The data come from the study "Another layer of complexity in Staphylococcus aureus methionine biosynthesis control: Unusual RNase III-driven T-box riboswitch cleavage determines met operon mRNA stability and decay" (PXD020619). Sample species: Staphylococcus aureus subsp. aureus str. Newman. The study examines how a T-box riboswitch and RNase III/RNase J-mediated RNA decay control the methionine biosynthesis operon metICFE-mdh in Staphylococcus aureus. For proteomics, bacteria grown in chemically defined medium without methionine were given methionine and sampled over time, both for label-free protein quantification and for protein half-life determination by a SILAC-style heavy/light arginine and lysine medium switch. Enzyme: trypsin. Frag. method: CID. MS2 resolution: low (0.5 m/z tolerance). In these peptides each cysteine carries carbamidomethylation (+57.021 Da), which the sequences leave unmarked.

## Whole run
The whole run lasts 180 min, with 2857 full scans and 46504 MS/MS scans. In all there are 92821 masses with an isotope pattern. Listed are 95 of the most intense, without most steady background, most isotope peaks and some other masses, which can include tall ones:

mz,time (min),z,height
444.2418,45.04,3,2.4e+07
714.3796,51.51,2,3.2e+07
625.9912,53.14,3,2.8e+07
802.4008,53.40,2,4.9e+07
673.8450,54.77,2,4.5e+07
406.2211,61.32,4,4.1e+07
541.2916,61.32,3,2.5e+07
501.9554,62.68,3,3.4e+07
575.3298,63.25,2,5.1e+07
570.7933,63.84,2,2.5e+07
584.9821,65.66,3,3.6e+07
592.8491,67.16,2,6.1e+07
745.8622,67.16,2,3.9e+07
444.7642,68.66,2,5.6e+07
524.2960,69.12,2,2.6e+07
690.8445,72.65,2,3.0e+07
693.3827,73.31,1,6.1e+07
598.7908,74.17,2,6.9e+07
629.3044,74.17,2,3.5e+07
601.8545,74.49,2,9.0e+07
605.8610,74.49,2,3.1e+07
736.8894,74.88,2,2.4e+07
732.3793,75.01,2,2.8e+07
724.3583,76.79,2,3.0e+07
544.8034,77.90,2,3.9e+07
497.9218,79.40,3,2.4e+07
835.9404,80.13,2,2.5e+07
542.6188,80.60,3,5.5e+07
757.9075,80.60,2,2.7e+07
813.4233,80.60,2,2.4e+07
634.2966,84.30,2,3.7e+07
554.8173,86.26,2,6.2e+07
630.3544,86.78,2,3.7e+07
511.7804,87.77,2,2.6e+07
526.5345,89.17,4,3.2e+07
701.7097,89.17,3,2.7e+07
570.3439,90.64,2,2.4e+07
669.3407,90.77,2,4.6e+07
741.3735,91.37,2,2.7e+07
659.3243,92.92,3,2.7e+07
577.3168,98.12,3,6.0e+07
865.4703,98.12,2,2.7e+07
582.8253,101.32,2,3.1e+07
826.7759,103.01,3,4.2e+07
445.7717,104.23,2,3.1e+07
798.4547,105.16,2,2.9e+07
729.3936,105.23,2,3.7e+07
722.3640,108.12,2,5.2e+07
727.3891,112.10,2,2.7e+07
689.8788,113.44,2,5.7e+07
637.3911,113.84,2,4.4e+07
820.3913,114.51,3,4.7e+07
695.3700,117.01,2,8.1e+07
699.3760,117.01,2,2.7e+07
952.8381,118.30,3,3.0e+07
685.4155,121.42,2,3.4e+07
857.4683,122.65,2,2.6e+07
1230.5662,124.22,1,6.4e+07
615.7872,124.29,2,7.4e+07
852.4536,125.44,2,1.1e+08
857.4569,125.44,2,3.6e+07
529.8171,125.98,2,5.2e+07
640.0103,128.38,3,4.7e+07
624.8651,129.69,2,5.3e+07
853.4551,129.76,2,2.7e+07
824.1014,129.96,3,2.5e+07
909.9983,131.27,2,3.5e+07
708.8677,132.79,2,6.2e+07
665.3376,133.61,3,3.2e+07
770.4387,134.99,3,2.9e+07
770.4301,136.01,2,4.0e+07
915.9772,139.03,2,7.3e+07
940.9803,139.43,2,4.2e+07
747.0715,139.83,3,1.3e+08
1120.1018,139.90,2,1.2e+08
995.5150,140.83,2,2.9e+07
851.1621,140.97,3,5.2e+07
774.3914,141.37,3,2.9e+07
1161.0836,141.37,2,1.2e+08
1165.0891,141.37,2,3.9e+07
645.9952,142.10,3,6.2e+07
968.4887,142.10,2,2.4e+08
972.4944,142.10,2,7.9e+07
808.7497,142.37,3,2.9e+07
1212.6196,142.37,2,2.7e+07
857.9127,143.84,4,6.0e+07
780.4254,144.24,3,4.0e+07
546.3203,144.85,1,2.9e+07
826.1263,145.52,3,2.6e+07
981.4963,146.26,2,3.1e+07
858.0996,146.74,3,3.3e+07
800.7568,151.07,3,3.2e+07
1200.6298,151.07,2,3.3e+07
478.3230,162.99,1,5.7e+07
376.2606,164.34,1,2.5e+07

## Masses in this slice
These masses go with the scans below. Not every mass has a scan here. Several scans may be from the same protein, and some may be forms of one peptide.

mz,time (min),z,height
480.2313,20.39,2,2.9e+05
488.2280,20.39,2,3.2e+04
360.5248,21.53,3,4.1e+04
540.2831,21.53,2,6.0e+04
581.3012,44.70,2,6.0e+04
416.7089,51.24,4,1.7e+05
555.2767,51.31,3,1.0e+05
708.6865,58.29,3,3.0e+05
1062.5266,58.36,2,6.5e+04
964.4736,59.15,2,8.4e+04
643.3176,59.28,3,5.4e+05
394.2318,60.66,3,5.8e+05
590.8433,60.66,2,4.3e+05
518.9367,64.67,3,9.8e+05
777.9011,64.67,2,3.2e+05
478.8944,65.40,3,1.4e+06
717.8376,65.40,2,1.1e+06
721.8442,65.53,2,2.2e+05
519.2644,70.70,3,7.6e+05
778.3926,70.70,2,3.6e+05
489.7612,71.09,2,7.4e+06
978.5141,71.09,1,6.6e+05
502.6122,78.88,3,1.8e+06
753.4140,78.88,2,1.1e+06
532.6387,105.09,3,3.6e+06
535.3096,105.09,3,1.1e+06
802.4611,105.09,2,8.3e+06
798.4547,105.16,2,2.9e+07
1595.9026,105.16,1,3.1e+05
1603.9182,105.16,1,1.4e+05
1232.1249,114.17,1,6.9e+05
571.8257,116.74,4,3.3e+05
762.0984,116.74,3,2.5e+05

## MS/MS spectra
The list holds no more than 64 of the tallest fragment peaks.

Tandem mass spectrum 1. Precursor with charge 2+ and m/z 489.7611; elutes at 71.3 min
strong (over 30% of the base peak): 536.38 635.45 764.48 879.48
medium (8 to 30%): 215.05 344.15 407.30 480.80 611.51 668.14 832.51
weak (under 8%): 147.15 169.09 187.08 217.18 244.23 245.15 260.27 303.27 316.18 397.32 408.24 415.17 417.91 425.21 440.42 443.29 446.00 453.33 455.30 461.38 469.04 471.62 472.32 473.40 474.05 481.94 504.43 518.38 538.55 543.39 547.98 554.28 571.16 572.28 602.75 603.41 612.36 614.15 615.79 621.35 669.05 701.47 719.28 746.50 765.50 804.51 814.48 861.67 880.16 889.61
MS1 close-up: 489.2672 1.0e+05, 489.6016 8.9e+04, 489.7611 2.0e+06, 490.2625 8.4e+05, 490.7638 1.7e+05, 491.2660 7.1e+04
Interpreted peaks: y3 (407.30) | y4 (536.38) | y5 (635.45) | y6 (764.48) | y7 (879.48) | y7++ (440.42) | b2 (215.05) | b3 (344.15) | b4 (443.29) | b5 (572.28) | b6 (719.28) | b7 (832.51) | y6-H2O (746.50) | b4-H2O (425.21) | b7-H2O (814.48) | a2 (187.08) | a4 (415.17) | p-H2O++ (480.80) | y3 13C (408.24) | y6 13C (765.50)
Proposed peptide: VDEVEFIK
Confidence: 99%
Next best: n/a
Source protein: Large ribosomal subunit protein bL25 (rplY, Q99WA2)

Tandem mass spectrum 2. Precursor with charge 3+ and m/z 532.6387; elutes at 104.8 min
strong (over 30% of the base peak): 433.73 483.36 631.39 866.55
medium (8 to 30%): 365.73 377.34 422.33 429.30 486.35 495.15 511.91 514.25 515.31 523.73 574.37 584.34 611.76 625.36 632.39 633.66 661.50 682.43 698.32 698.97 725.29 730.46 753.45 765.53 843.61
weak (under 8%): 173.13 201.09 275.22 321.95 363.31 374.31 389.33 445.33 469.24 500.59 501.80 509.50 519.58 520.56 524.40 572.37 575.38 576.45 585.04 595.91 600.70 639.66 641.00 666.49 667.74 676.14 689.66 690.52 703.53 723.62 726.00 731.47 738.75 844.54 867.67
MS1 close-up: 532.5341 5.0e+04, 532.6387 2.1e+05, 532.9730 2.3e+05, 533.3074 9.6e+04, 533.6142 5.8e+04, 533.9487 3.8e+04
Interpreted peaks: y3 (275.22) | y4 (374.31) | y5 (445.33) | y6 (574.37) | y7 (631.39) | y8 (730.46) | y8++ (365.73) | y9 (843.61) | y9++ (422.33) | y10++ (486.35) | y12++ (584.34) | y14++ (698.32) | b4 (429.30) | b6 (625.36) | b7 (753.45) | b8 (866.55) | b8++ (433.73) | b9++ (483.36) | b10++ (511.91) | b12++ (611.76) | b13++ (661.50) | a2 (173.13) | y7 13C (632.39) | y8 13C (731.47) | y9 13C (844.54) | b8 13C (867.67)
Proposed peptide: TVEVPVQLVGEAVGAK
Confidence: 99%
Next best: n/a
Source protein: Large ribosomal subunit protein bL25 (rplY, Q99WA2)

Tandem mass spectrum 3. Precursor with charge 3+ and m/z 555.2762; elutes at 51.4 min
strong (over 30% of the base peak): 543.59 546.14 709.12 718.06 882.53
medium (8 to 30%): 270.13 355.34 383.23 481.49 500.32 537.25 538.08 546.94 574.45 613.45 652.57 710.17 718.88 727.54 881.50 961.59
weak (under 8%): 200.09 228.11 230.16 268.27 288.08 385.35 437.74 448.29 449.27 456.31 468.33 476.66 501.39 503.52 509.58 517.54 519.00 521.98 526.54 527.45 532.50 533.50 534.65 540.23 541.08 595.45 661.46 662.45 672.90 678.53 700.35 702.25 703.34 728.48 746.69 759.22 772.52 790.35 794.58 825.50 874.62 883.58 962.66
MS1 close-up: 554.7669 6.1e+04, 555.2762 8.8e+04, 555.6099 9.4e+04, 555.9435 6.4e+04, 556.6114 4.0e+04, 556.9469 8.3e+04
Interpreted peaks: y3 (385.35) | y4 (500.32) | y5 (613.45) | y6 (727.54) | y7 (874.62) | y8 (961.59) | y8++ (481.49) | y9++ (546.14) | y11++ (652.57) | y12++ (718.06) | b5 (574.45) | b9++ (526.54) | b12++ (709.12) | y4 13C (501.39) | y6 13C (728.48) | y8 13C (962.66)
Proposed peptide: TKMNVESFNLDHTK
Confidence: 99%
Next best: n/a
Source protein: S-ribosylhomocysteine lyase (luxS, A6QIX8)

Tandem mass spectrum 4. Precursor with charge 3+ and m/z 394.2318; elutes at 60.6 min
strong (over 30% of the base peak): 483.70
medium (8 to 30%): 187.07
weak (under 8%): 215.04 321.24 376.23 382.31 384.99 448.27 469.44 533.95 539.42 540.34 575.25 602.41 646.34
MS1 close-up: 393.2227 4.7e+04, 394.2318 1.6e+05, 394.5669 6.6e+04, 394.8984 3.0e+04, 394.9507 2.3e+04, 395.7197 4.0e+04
Interpreted peaks: y8++ (483.70) | y9++ (540.34) | b2 (215.04) | a2 (187.07)
Proposed peptide: TIAQAFLDK(+8)R(+10)
Confidence: 90%
Next best: n/a
Source protein: S-ribosylhomocysteine lyase (luxS, A6QIX8)

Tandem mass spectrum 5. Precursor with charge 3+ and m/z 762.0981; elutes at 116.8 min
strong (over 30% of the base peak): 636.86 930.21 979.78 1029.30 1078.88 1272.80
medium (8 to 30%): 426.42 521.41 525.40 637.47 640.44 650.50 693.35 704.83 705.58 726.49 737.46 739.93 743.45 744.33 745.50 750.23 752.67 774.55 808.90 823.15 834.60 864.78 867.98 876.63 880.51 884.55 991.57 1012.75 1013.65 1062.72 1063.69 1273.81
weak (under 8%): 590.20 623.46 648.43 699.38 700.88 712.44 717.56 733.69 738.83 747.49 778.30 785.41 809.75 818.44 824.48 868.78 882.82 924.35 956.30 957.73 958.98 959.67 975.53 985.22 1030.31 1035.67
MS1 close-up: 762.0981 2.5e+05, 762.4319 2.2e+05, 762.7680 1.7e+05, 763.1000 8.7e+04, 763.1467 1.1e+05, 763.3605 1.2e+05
Interpreted peaks: y4 (521.41) | y5 (650.50) | y7 (876.63) | y8 (991.57) | y9 (1062.72) | y11 (1272.80) | y11++ (636.86) | y12++ (700.88) | y14++ (823.15) | y15++ (880.51) | y16++ (930.21) | y17++ (979.78) | y18++ (1029.30) | y19++ (1078.88) | b4 (426.42) | b5 (525.40) | b6 (640.44) | b8 (884.55) | b9 (1012.75) | b13++ (704.83) | b16++ (882.82) | b17++ (956.30) | b6-NH3 (623.46) | b7-H2O (737.46) | b14-H2O++ (752.67) | b9 13C (1013.65) | y9 13C (1063.69) | y11 13C (1273.81)
Proposed peptide: KVVVVDDEKPIADILEFNLK
Confidence: 99%
Next best: n/a
Source protein: Transcriptional regulatory protein WalR (walR, A6QD57)

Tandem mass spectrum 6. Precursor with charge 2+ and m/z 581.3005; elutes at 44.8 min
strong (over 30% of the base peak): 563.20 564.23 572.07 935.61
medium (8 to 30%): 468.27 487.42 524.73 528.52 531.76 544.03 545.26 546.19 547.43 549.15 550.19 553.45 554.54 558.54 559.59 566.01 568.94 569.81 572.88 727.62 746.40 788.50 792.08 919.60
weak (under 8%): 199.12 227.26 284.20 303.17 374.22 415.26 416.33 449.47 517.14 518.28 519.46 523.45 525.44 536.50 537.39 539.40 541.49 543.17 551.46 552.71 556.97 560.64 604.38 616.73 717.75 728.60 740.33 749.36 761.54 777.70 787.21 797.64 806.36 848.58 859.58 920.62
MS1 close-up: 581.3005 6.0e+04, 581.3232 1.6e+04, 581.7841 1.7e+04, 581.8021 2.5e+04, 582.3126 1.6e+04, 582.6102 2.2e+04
Interpreted peaks: y2 (303.17) | y3 (416.33) | y4 (487.42) | y5 (558.54) | y7 (788.50) | y8 (935.61) | y8++ (468.27) | b2 (227.26) | b3 (374.22) | b5 (604.38) | b7 (746.40) | b8 (859.58) | y5-NH3 (541.49) | p-H2O++ (572.07)
Proposed peptide: IIM(ox)DDAAIQR
Confidence: 99%
Next best: n/a
Source protein: Bifunctional protein PyrR (pyrR, A6QG99)

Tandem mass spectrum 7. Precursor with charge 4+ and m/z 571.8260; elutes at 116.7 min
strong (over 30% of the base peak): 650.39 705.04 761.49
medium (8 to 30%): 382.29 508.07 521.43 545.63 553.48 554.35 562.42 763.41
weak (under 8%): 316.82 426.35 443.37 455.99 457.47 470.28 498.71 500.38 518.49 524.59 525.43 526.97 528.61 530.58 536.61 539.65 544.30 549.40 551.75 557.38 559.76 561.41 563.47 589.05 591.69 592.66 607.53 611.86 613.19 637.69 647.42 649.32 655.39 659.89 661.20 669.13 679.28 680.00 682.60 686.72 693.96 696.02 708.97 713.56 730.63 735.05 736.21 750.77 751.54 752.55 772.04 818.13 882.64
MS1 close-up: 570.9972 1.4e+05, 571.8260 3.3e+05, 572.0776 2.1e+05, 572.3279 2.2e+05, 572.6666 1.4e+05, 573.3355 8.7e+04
Same neutral mass as scan 5, in a different charge state and at about the same time. Shared peaks include scan 5's b4, b13++, y4 and y5.
Interpreted peaks: y4 (521.43) | y5 (650.39) | y6 (763.41) | y6++ (382.29) | b4 (426.35) | b13++ (705.04) | b14++ (761.49) | b14+++ (508.07)
Proposed peptide: KVVVVDDEKPIADILEFNLK
Confidence: 99%
Next best: n/a
Source protein: Transcriptional regulatory protein WalR (walR, A6QD57)

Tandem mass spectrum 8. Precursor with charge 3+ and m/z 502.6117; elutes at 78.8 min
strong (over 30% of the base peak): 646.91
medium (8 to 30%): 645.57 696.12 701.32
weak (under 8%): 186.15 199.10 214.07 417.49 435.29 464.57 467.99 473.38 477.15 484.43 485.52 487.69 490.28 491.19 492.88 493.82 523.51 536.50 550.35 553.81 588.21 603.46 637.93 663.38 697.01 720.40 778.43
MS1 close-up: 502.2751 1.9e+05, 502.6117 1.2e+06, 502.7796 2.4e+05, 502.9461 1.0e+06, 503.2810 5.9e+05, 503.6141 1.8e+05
Interpreted peaks: y9++ (553.81) | y10++ (603.46) | y11++ (646.91) | y12++ (696.12) | b2 (214.07) | b10++ (550.35) | y11-H2O++ (637.93) | a2 (186.15)
Proposed peptide: NVSVKVDEVEFIK
Confidence: 99%
Next best: n/a
Source protein: Large ribosomal subunit protein bL25 (rplY, Q99WA2)

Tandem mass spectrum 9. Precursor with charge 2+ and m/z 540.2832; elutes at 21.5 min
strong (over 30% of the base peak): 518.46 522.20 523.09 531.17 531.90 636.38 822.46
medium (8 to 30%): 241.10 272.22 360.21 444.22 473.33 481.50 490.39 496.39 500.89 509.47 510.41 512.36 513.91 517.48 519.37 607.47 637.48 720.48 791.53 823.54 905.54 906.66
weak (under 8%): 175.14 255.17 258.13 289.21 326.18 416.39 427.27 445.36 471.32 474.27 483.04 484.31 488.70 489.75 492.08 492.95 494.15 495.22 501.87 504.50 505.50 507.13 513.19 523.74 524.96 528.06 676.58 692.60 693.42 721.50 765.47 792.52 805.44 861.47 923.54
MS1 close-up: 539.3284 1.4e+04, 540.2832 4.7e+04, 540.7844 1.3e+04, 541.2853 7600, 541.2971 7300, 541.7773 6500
Interpreted peaks: y1 (175.14) | y2 (289.21) | y3 (360.21) | y4 (473.33) | y5 (636.38) | y6 (765.47) | y7 (822.46) | y8++ (489.75) | b2 (258.13) | b4 (444.22) | b5 (607.47) | b6 (720.48) | b7 (791.53) | b8 (905.54) | y2-NH3 (272.22) | y7-NH3 (805.44) | b2-NH3 (241.10) | b4-NH3 (427.27) | p-H2O++ (531.17) | b4 13C (445.36) | y4 13C (474.27) | y5 13C (637.48) | b6 13C (721.50) | b7 13C (792.52) | y7 13C (823.54) | b8 13C (906.66)
Proposed peptide: TRGEYLANR
Confidence: 99%
Next best: n/a
Source protein: Bifunctional protein PyrR (pyrR, A6QG99)

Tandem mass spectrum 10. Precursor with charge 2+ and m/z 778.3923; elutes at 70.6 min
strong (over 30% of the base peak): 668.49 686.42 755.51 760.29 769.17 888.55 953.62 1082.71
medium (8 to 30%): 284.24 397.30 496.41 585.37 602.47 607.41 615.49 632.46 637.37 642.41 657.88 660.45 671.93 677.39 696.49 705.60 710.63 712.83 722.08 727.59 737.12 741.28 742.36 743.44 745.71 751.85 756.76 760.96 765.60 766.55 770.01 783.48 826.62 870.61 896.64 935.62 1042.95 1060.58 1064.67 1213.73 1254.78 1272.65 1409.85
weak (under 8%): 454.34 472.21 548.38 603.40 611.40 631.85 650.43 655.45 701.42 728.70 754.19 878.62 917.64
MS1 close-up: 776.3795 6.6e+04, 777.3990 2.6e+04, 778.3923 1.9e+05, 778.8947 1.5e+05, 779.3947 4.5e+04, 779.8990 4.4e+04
Interpreted peaks: y2 (284.24) | y3 (397.30) | y4 (496.41) | y5 (611.40) | y6 (668.49) | y7 (783.48) | y8 (896.64) | y9 (953.62) | y10 (1082.71) | y11 (1213.73) | y11++ (607.41) | y12++ (657.88) | y13++ (686.42) | y14++ (722.08) | b6 (603.40) | b7 (660.45) | b9 (888.55) | b11 (1060.58) | b13 (1272.65) | b14 (1409.85) | b14++ (705.60) | y6-H2O (650.43) | y8-H2O (878.62) | y9-H2O (935.62) | y10-H2O (1064.67) | b6-H2O (585.37) | b7-H2O (642.41) | b8-H2O (755.51) | b9-H2O (870.61) | b13-H2O (1254.78) | a7 (632.46) | a10 (917.64) | p-H2O++ (769.17)
Proposed peptide: LAGTMEGLN(deam)GDVIHK
Confidence: 99%
Next best: n/a
Source protein: S-ribosylhomocysteine lyase (luxS, A6QIX8)

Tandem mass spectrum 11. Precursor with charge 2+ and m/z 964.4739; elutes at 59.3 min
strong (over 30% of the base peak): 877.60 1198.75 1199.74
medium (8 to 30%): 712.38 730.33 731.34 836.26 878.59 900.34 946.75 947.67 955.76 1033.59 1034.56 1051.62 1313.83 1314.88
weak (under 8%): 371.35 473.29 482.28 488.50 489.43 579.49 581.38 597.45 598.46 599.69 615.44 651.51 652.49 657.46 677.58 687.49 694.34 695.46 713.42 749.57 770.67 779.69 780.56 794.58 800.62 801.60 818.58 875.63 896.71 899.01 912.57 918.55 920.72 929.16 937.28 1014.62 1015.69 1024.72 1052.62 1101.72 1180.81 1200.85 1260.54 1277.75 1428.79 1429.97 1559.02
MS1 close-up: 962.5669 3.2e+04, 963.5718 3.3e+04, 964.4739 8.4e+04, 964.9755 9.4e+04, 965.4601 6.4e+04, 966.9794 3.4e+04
Interpreted peaks: y4 (488.50) | y5 (651.51) | y6 (780.56) | y7 (877.60) | y8 (1014.62) | y9 (1101.72) | y10 (1198.75) | y11 (1313.83) | y11++ (657.46) | y12 (1428.79) | y14++ (836.26) | y15++ (900.34) | b3 (371.35) | b5 (615.44) | b6 (730.33) | b9 (1051.62) | b11 (1277.75) | y10-H2O (1180.81) | b4-H2O (482.28) | b5-H2O (597.45) | b6-H2O (712.38) | b9-H2O (1033.59) | p-H2O++ (955.76) | y5 13C (652.49) | b6 13C (731.34) | y7 13C (878.59) | y8 13C (1015.69) | b9 13C (1052.62) | y10 13C (1199.74) | y11 13C (1314.88) | y12 13C (1429.97)
Proposed peptide: EKIEDDPSHPEYIVTR
Confidence: 99%
Next best: n/a
Source protein: Transcriptional regulatory protein WalR (walR, A6QD57)

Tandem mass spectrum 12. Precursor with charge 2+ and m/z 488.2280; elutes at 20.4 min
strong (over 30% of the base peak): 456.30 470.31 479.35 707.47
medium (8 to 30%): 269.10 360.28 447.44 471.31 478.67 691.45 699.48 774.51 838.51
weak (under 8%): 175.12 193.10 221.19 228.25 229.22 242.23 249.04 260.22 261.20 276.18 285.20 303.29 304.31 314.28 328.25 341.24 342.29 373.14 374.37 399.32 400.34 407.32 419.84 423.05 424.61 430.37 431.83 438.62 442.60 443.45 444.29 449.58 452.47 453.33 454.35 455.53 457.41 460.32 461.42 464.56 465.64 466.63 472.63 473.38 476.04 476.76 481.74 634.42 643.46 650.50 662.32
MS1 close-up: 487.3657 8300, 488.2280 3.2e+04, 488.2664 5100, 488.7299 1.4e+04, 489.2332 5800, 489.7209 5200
Interpreted peaks: y1 (175.12) | y2 (276.18) | y5 (650.50) | y6 (707.47) | y7 (838.51) | b2 (269.10) | p-H2O++ (479.35)
Proposed peptide: HMGQVM(ox)TR
Confidence: 75%
Next best: HM(ox)GQVMTR, probability 25%
Source protein: Transcriptional regulatory protein WalR (walR, A6QD57)

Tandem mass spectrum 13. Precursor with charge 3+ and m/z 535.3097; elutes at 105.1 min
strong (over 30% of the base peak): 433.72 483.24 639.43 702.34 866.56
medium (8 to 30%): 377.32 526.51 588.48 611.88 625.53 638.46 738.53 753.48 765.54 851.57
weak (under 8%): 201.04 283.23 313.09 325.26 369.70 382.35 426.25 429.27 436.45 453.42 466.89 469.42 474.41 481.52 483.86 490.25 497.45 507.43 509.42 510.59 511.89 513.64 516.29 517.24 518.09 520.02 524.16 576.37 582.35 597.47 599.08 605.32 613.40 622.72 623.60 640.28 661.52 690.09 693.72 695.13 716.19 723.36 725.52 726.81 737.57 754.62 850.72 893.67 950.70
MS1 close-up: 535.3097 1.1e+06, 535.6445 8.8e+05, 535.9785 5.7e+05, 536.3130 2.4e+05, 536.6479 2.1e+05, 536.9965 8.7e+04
Relative to scan 2, this peptide measures about 8.01 Da heavier. Shared peaks include scan 2's b4, b6, b7, b8, b8++, b9++, b10++ and b12++. Shifted by that mass: that scan's y3 to 283.23, y4 to 382.35, y5 to 453.42, y6 to 582.35, y7 to 639.43.
Interpreted peaks: y3 (283.23) | y4 (382.35) | y5 (453.42) | y6 (582.35) | y7 (639.43) | y8 (738.53) | y9 (851.57) | y12++ (588.48) | y14++ (702.34) | b4 (429.27) | b5 (526.51) | b6 (625.53) | b7 (753.48) | b7++ (377.32) | b8 (866.56) | b8++ (433.72) | b9++ (483.24) | b10++ (511.89) | b11++ (576.37) | b12++ (611.88) | y7 13C (640.28) | b7 13C (754.62)
Proposed peptide: TVEVPVQLVGEAVGAK(+8)
Confidence: 99%
Next best: n/a
Source protein: Large ribosomal subunit protein bL25 (rplY, Q99WA2)

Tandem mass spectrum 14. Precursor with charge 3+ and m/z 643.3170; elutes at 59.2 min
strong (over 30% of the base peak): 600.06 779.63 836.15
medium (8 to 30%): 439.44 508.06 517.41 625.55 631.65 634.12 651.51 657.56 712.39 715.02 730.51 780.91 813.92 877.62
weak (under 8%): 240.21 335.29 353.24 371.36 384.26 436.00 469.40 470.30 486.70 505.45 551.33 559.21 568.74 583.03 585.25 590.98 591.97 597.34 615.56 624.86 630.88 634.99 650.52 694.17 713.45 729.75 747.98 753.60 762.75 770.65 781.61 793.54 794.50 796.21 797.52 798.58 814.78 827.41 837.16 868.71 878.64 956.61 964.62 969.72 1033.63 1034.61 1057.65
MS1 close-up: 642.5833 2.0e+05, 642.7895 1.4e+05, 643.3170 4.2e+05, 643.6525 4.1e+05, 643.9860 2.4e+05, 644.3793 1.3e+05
Same neutral mass as scan 11, at another charge and at about the same time. Recurring here: that scan's b3, b5, b6, y5, y7, y11++ and y14++.
Interpreted peaks: y5 (651.51) | y7 (877.62) | y7++ (439.44) | y8++ (508.06) | y10++ (600.06) | y11++ (657.56) | y12++ (715.02) | y13++ (779.63) | y14++ (836.15) | b3 (371.36) | b5 (615.56) | b6 (730.51) | b9-H2O (1033.63) | b9-H2O++ (517.41) | y7 13C (878.64)
Proposed peptide: EKIEDDPSHPEYIVTR
Confidence: 99%
Next best: n/a
Source protein: Transcriptional regulatory protein WalR (walR, A6QD57)

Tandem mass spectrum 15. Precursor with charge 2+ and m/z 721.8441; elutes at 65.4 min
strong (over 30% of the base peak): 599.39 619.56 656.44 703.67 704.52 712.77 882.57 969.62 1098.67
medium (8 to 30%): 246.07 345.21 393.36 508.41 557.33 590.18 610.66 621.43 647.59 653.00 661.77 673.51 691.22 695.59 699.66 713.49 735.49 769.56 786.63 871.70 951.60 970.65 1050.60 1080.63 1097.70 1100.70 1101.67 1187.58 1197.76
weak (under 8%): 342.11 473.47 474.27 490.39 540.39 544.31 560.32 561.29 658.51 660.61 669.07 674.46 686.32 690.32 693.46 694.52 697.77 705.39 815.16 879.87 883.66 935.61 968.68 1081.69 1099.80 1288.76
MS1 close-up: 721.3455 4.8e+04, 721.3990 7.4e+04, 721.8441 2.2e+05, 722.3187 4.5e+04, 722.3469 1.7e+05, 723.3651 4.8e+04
Interpreted peaks: y3 (393.36) | y4 (508.41) | y5 (621.43) | y6 (735.49) | y7 (882.57) | y8 (969.62) | y9 (1098.67) | y10 (1197.76) | y10++ (599.39) | y11++ (656.44) | b2 (246.07) | b3 (345.21) | b4 (474.27) | b5 (561.29) | b8 (935.61) | b9 (1050.60) | b10 (1187.58) | b11 (1288.76) | y4-H2O (490.39) | y8-H2O (951.60) | y9-H2O (1080.63) | y11-H2O++ (647.59) | b5-NH3 (544.31) | b6-H2O (690.32) | p-H2O++ (712.77) | y7 13C (883.66) | y8 13C (970.65) | y9 13C (1099.80)
Proposed peptide: MNVESFNLDHTK(+8)
Confidence: 99%
Next best: n/a
Source protein: S-ribosylhomocysteine lyase (luxS, A6QIX8)

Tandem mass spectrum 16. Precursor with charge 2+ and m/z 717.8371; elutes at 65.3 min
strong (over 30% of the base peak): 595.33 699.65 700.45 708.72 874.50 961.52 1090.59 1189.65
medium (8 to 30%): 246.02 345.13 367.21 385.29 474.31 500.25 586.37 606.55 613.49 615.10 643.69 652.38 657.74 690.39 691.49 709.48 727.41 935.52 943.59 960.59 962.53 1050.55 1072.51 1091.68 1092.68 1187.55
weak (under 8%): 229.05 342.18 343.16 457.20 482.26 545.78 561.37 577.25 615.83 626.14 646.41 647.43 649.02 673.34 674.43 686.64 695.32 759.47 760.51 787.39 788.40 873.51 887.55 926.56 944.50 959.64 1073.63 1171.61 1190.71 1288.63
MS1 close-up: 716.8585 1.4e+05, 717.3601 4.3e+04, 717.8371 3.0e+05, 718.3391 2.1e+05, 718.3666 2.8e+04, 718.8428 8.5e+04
Compared with scan 15, the neutral mass is about 8.01 Da lighter. Recurring here: scan 15's b2, b3, b4, b5, b8, b9, b10 and b11. Moved by the same mass: scan 15's y3 to 385.29, y4 to 500.25, y5 to 613.49, y6 to 727.41, y7 to 874.50.
Interpreted peaks: y3 (385.29) | y4 (500.25) | y5 (613.49) | y6 (727.41) | y7 (874.50) | y8 (961.52) | y9 (1090.59) | y9++ (545.78) | y10 (1189.65) | y11++ (652.38) | b2 (246.02) | b3 (345.13) | b4 (474.31) | b5 (561.37) | b8 (935.52) | b9 (1050.55) | b10 (1187.55) | b11 (1288.63) | y3-H2O (367.21) | y4-H2O (482.26) | y8-H2O (943.59) | y9-H2O (1072.51) | y10-H2O (1171.61) | y10-H2O++ (586.37) | b2-NH3 (229.05) | b4-NH3 (457.20) | b6-H2O (690.39) | y10++ or y5-H2O (595.33) | p-H2O++ (708.72) | y8 13C (962.53) | y9 13C (1091.68) | y10 13C (1190.71)
Proposed peptide: MNVESFNLDHTK
Confidence: 99%
Next best: n/a
Source protein: S-ribosylhomocysteine lyase (luxS, A6QIX8)

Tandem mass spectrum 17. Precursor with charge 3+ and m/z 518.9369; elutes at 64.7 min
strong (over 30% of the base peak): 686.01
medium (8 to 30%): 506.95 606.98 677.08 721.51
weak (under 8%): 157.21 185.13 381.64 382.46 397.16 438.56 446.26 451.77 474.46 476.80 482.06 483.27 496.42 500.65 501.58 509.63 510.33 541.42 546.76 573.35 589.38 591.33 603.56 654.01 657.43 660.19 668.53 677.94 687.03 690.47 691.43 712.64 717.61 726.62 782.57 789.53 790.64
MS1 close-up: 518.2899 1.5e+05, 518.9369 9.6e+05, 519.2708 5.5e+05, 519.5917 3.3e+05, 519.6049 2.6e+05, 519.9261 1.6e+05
Against scan 10, the neutral mass is about 0.98 Da lighter. Shared peaks include that scan's b6, y6, y11++, y12++ and y13++.
Interpreted peaks: y6 (668.53) | y7 (782.57) | y10++ (541.42) | y11++ (606.98) | y12++ (657.43) | y13++ (686.01) | y14++ (721.51) | b2 (185.13) | b6 (603.56) | y13-H2O++ (677.08) | y14-H2O++ (712.64)
Proposed peptide: LAGTMEGLNGDVIHK
Confidence: 99%
Next best: n/a
Source protein: S-ribosylhomocysteine lyase (luxS, A6QIX8)

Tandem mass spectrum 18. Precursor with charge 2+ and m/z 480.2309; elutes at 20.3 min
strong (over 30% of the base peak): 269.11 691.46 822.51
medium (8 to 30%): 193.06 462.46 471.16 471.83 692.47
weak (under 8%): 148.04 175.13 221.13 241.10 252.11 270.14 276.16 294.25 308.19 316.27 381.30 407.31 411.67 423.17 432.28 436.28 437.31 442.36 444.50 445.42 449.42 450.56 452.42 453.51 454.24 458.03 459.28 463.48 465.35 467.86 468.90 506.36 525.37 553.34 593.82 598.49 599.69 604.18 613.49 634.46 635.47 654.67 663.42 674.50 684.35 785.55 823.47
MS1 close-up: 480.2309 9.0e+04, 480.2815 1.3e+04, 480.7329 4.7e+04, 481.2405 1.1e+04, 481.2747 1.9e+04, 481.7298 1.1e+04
Interpreted peaks: y2 (276.16) | y3 (407.31) | y4 (506.36) | y5 (634.46) | y6 (691.46) | y7 (822.51) | b2 (269.11) | b4 (454.24) | b5 (553.34) | b6 (684.35) | b3-H2O (308.19) | a2 (241.10) | p-H2O++ (471.16) | y5 13C (635.47) | y6 13C (692.47) | y7 13C (823.47)
Proposed peptide: HMGQVMTR
Confidence: 99%
Next best: n/a
Source protein: Transcriptional regulatory protein WalR (walR, A6QD57)

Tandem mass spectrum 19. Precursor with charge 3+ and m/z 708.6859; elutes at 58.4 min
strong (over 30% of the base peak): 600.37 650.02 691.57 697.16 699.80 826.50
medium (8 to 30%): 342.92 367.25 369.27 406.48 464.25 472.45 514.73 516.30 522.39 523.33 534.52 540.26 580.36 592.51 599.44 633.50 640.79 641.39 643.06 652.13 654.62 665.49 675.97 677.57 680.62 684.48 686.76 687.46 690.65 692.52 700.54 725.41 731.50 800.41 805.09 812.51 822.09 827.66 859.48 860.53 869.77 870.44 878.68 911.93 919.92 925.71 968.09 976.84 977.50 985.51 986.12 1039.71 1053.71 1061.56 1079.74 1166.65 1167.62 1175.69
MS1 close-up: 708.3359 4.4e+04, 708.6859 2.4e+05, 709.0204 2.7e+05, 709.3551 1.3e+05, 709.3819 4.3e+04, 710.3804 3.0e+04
Interpreted peaks: y3 (369.27) | y6 (725.41) | y7 (826.50) | y8 (925.71) | y11++ (599.44) | y15++ (805.09) | b4 (516.30) | b6++ (342.92) | b8++ (464.25) | b9++ (514.73) | b11++ (600.37) | b12++ (650.02) | b13++ (700.54) | b15++ (822.09) | b16++ (878.68) | b13-H2O++ (691.57) | y7 13C (827.66)
Proposed peptide: HYSQPAQDTGNVTNEITIK(+8)
Confidence: 99%
Next best: n/a
Source protein: Transcriptional regulatory protein WalR (walR, A6QD57)

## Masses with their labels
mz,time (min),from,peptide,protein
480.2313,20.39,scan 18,HMGQVMTR,walR
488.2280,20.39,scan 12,HMGQVM(ox)TR (site uncertain),walR
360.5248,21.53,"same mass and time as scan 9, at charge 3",TRGEYLANR,pyrR
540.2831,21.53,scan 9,TRGEYLANR,pyrR
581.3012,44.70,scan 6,IIM(ox)DDAAIQR,pyrR
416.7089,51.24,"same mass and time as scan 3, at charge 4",TKMNVESFNLDHTK,luxS
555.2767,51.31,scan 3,TKMNVESFNLDHTK,luxS
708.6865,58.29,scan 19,HYSQPAQDTGNVTNEITIK(+8),walR
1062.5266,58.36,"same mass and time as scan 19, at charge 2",HYSQPAQDTGNVTNEITIK(+8),walR
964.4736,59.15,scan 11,EKIEDDPSHPEYIVTR,walR
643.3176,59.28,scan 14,EKIEDDPSHPEYIVTR,walR
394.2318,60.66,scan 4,TIAQAFLDK(+8)R(+10),luxS
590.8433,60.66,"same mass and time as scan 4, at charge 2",TIAQAFLDK(+8)R(+10),luxS
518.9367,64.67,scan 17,LAGTMEGLNGDVIHK,luxS
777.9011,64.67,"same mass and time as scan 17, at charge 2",LAGTMEGLNGDVIHK,luxS
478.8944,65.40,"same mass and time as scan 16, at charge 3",MNVESFNLDHTK,luxS
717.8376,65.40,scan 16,MNVESFNLDHTK,luxS
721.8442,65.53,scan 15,MNVESFNLDHTK(+8),luxS
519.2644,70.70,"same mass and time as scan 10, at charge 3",LAGTMEGLN(deam)GDVIHK,luxS
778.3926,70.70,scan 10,LAGTMEGLN(deam)GDVIHK,luxS
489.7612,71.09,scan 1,VDEVEFIK,rplY
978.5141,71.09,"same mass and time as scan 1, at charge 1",VDEVEFIK,rplY
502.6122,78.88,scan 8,NVSVKVDEVEFIK,rplY
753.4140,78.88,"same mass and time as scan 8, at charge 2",NVSVKVDEVEFIK,rplY
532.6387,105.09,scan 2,TVEVPVQLVGEAVGAK,rplY
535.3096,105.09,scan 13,TVEVPVQLVGEAVGAK(+8),rplY
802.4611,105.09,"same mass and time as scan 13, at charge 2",TVEVPVQLVGEAVGAK(+8),rplY
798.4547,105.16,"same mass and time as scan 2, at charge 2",TVEVPVQLVGEAVGAK,rplY
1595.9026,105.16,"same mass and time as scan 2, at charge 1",TVEVPVQLVGEAVGAK,rplY
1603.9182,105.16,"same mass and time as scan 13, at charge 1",TVEVPVQLVGEAVGAK(+8),rplY
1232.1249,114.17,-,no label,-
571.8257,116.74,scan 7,KVVVVDDEKPIADILEFNLK,walR
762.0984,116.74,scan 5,KVVVVDDEKPIADILEFNLK,walR

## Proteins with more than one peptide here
- Scans 1, 2, 8 and 13: 3 peptides of Large ribosomal subunit protein bL25 (rplY, Q99WA2). These scans cover residues 38-50 and 101-116 of its 217 residues.
- Scans 3, 4, 10, 15, 16 and 17: 4 peptides of S-ribosylhomocysteine lyase (luxS, A6QIX8). These scans cover residues 2-15, 23-37 and 136-145 of its 156 residues.
- Scans 5, 7, 11, 12, 14, 18 and 19: 4 peptides of Transcriptional regulatory protein WalR (walR, A6QD57). These scans cover residues 4-23, 120-138, 172-179 and 207-222 of its 233 residues.
- Scans 6 and 9: 2 peptides of Bifunctional protein PyrR (pyrR, A6QG99). These scans cover residues 5-14 and 40-48 of its 175 residues.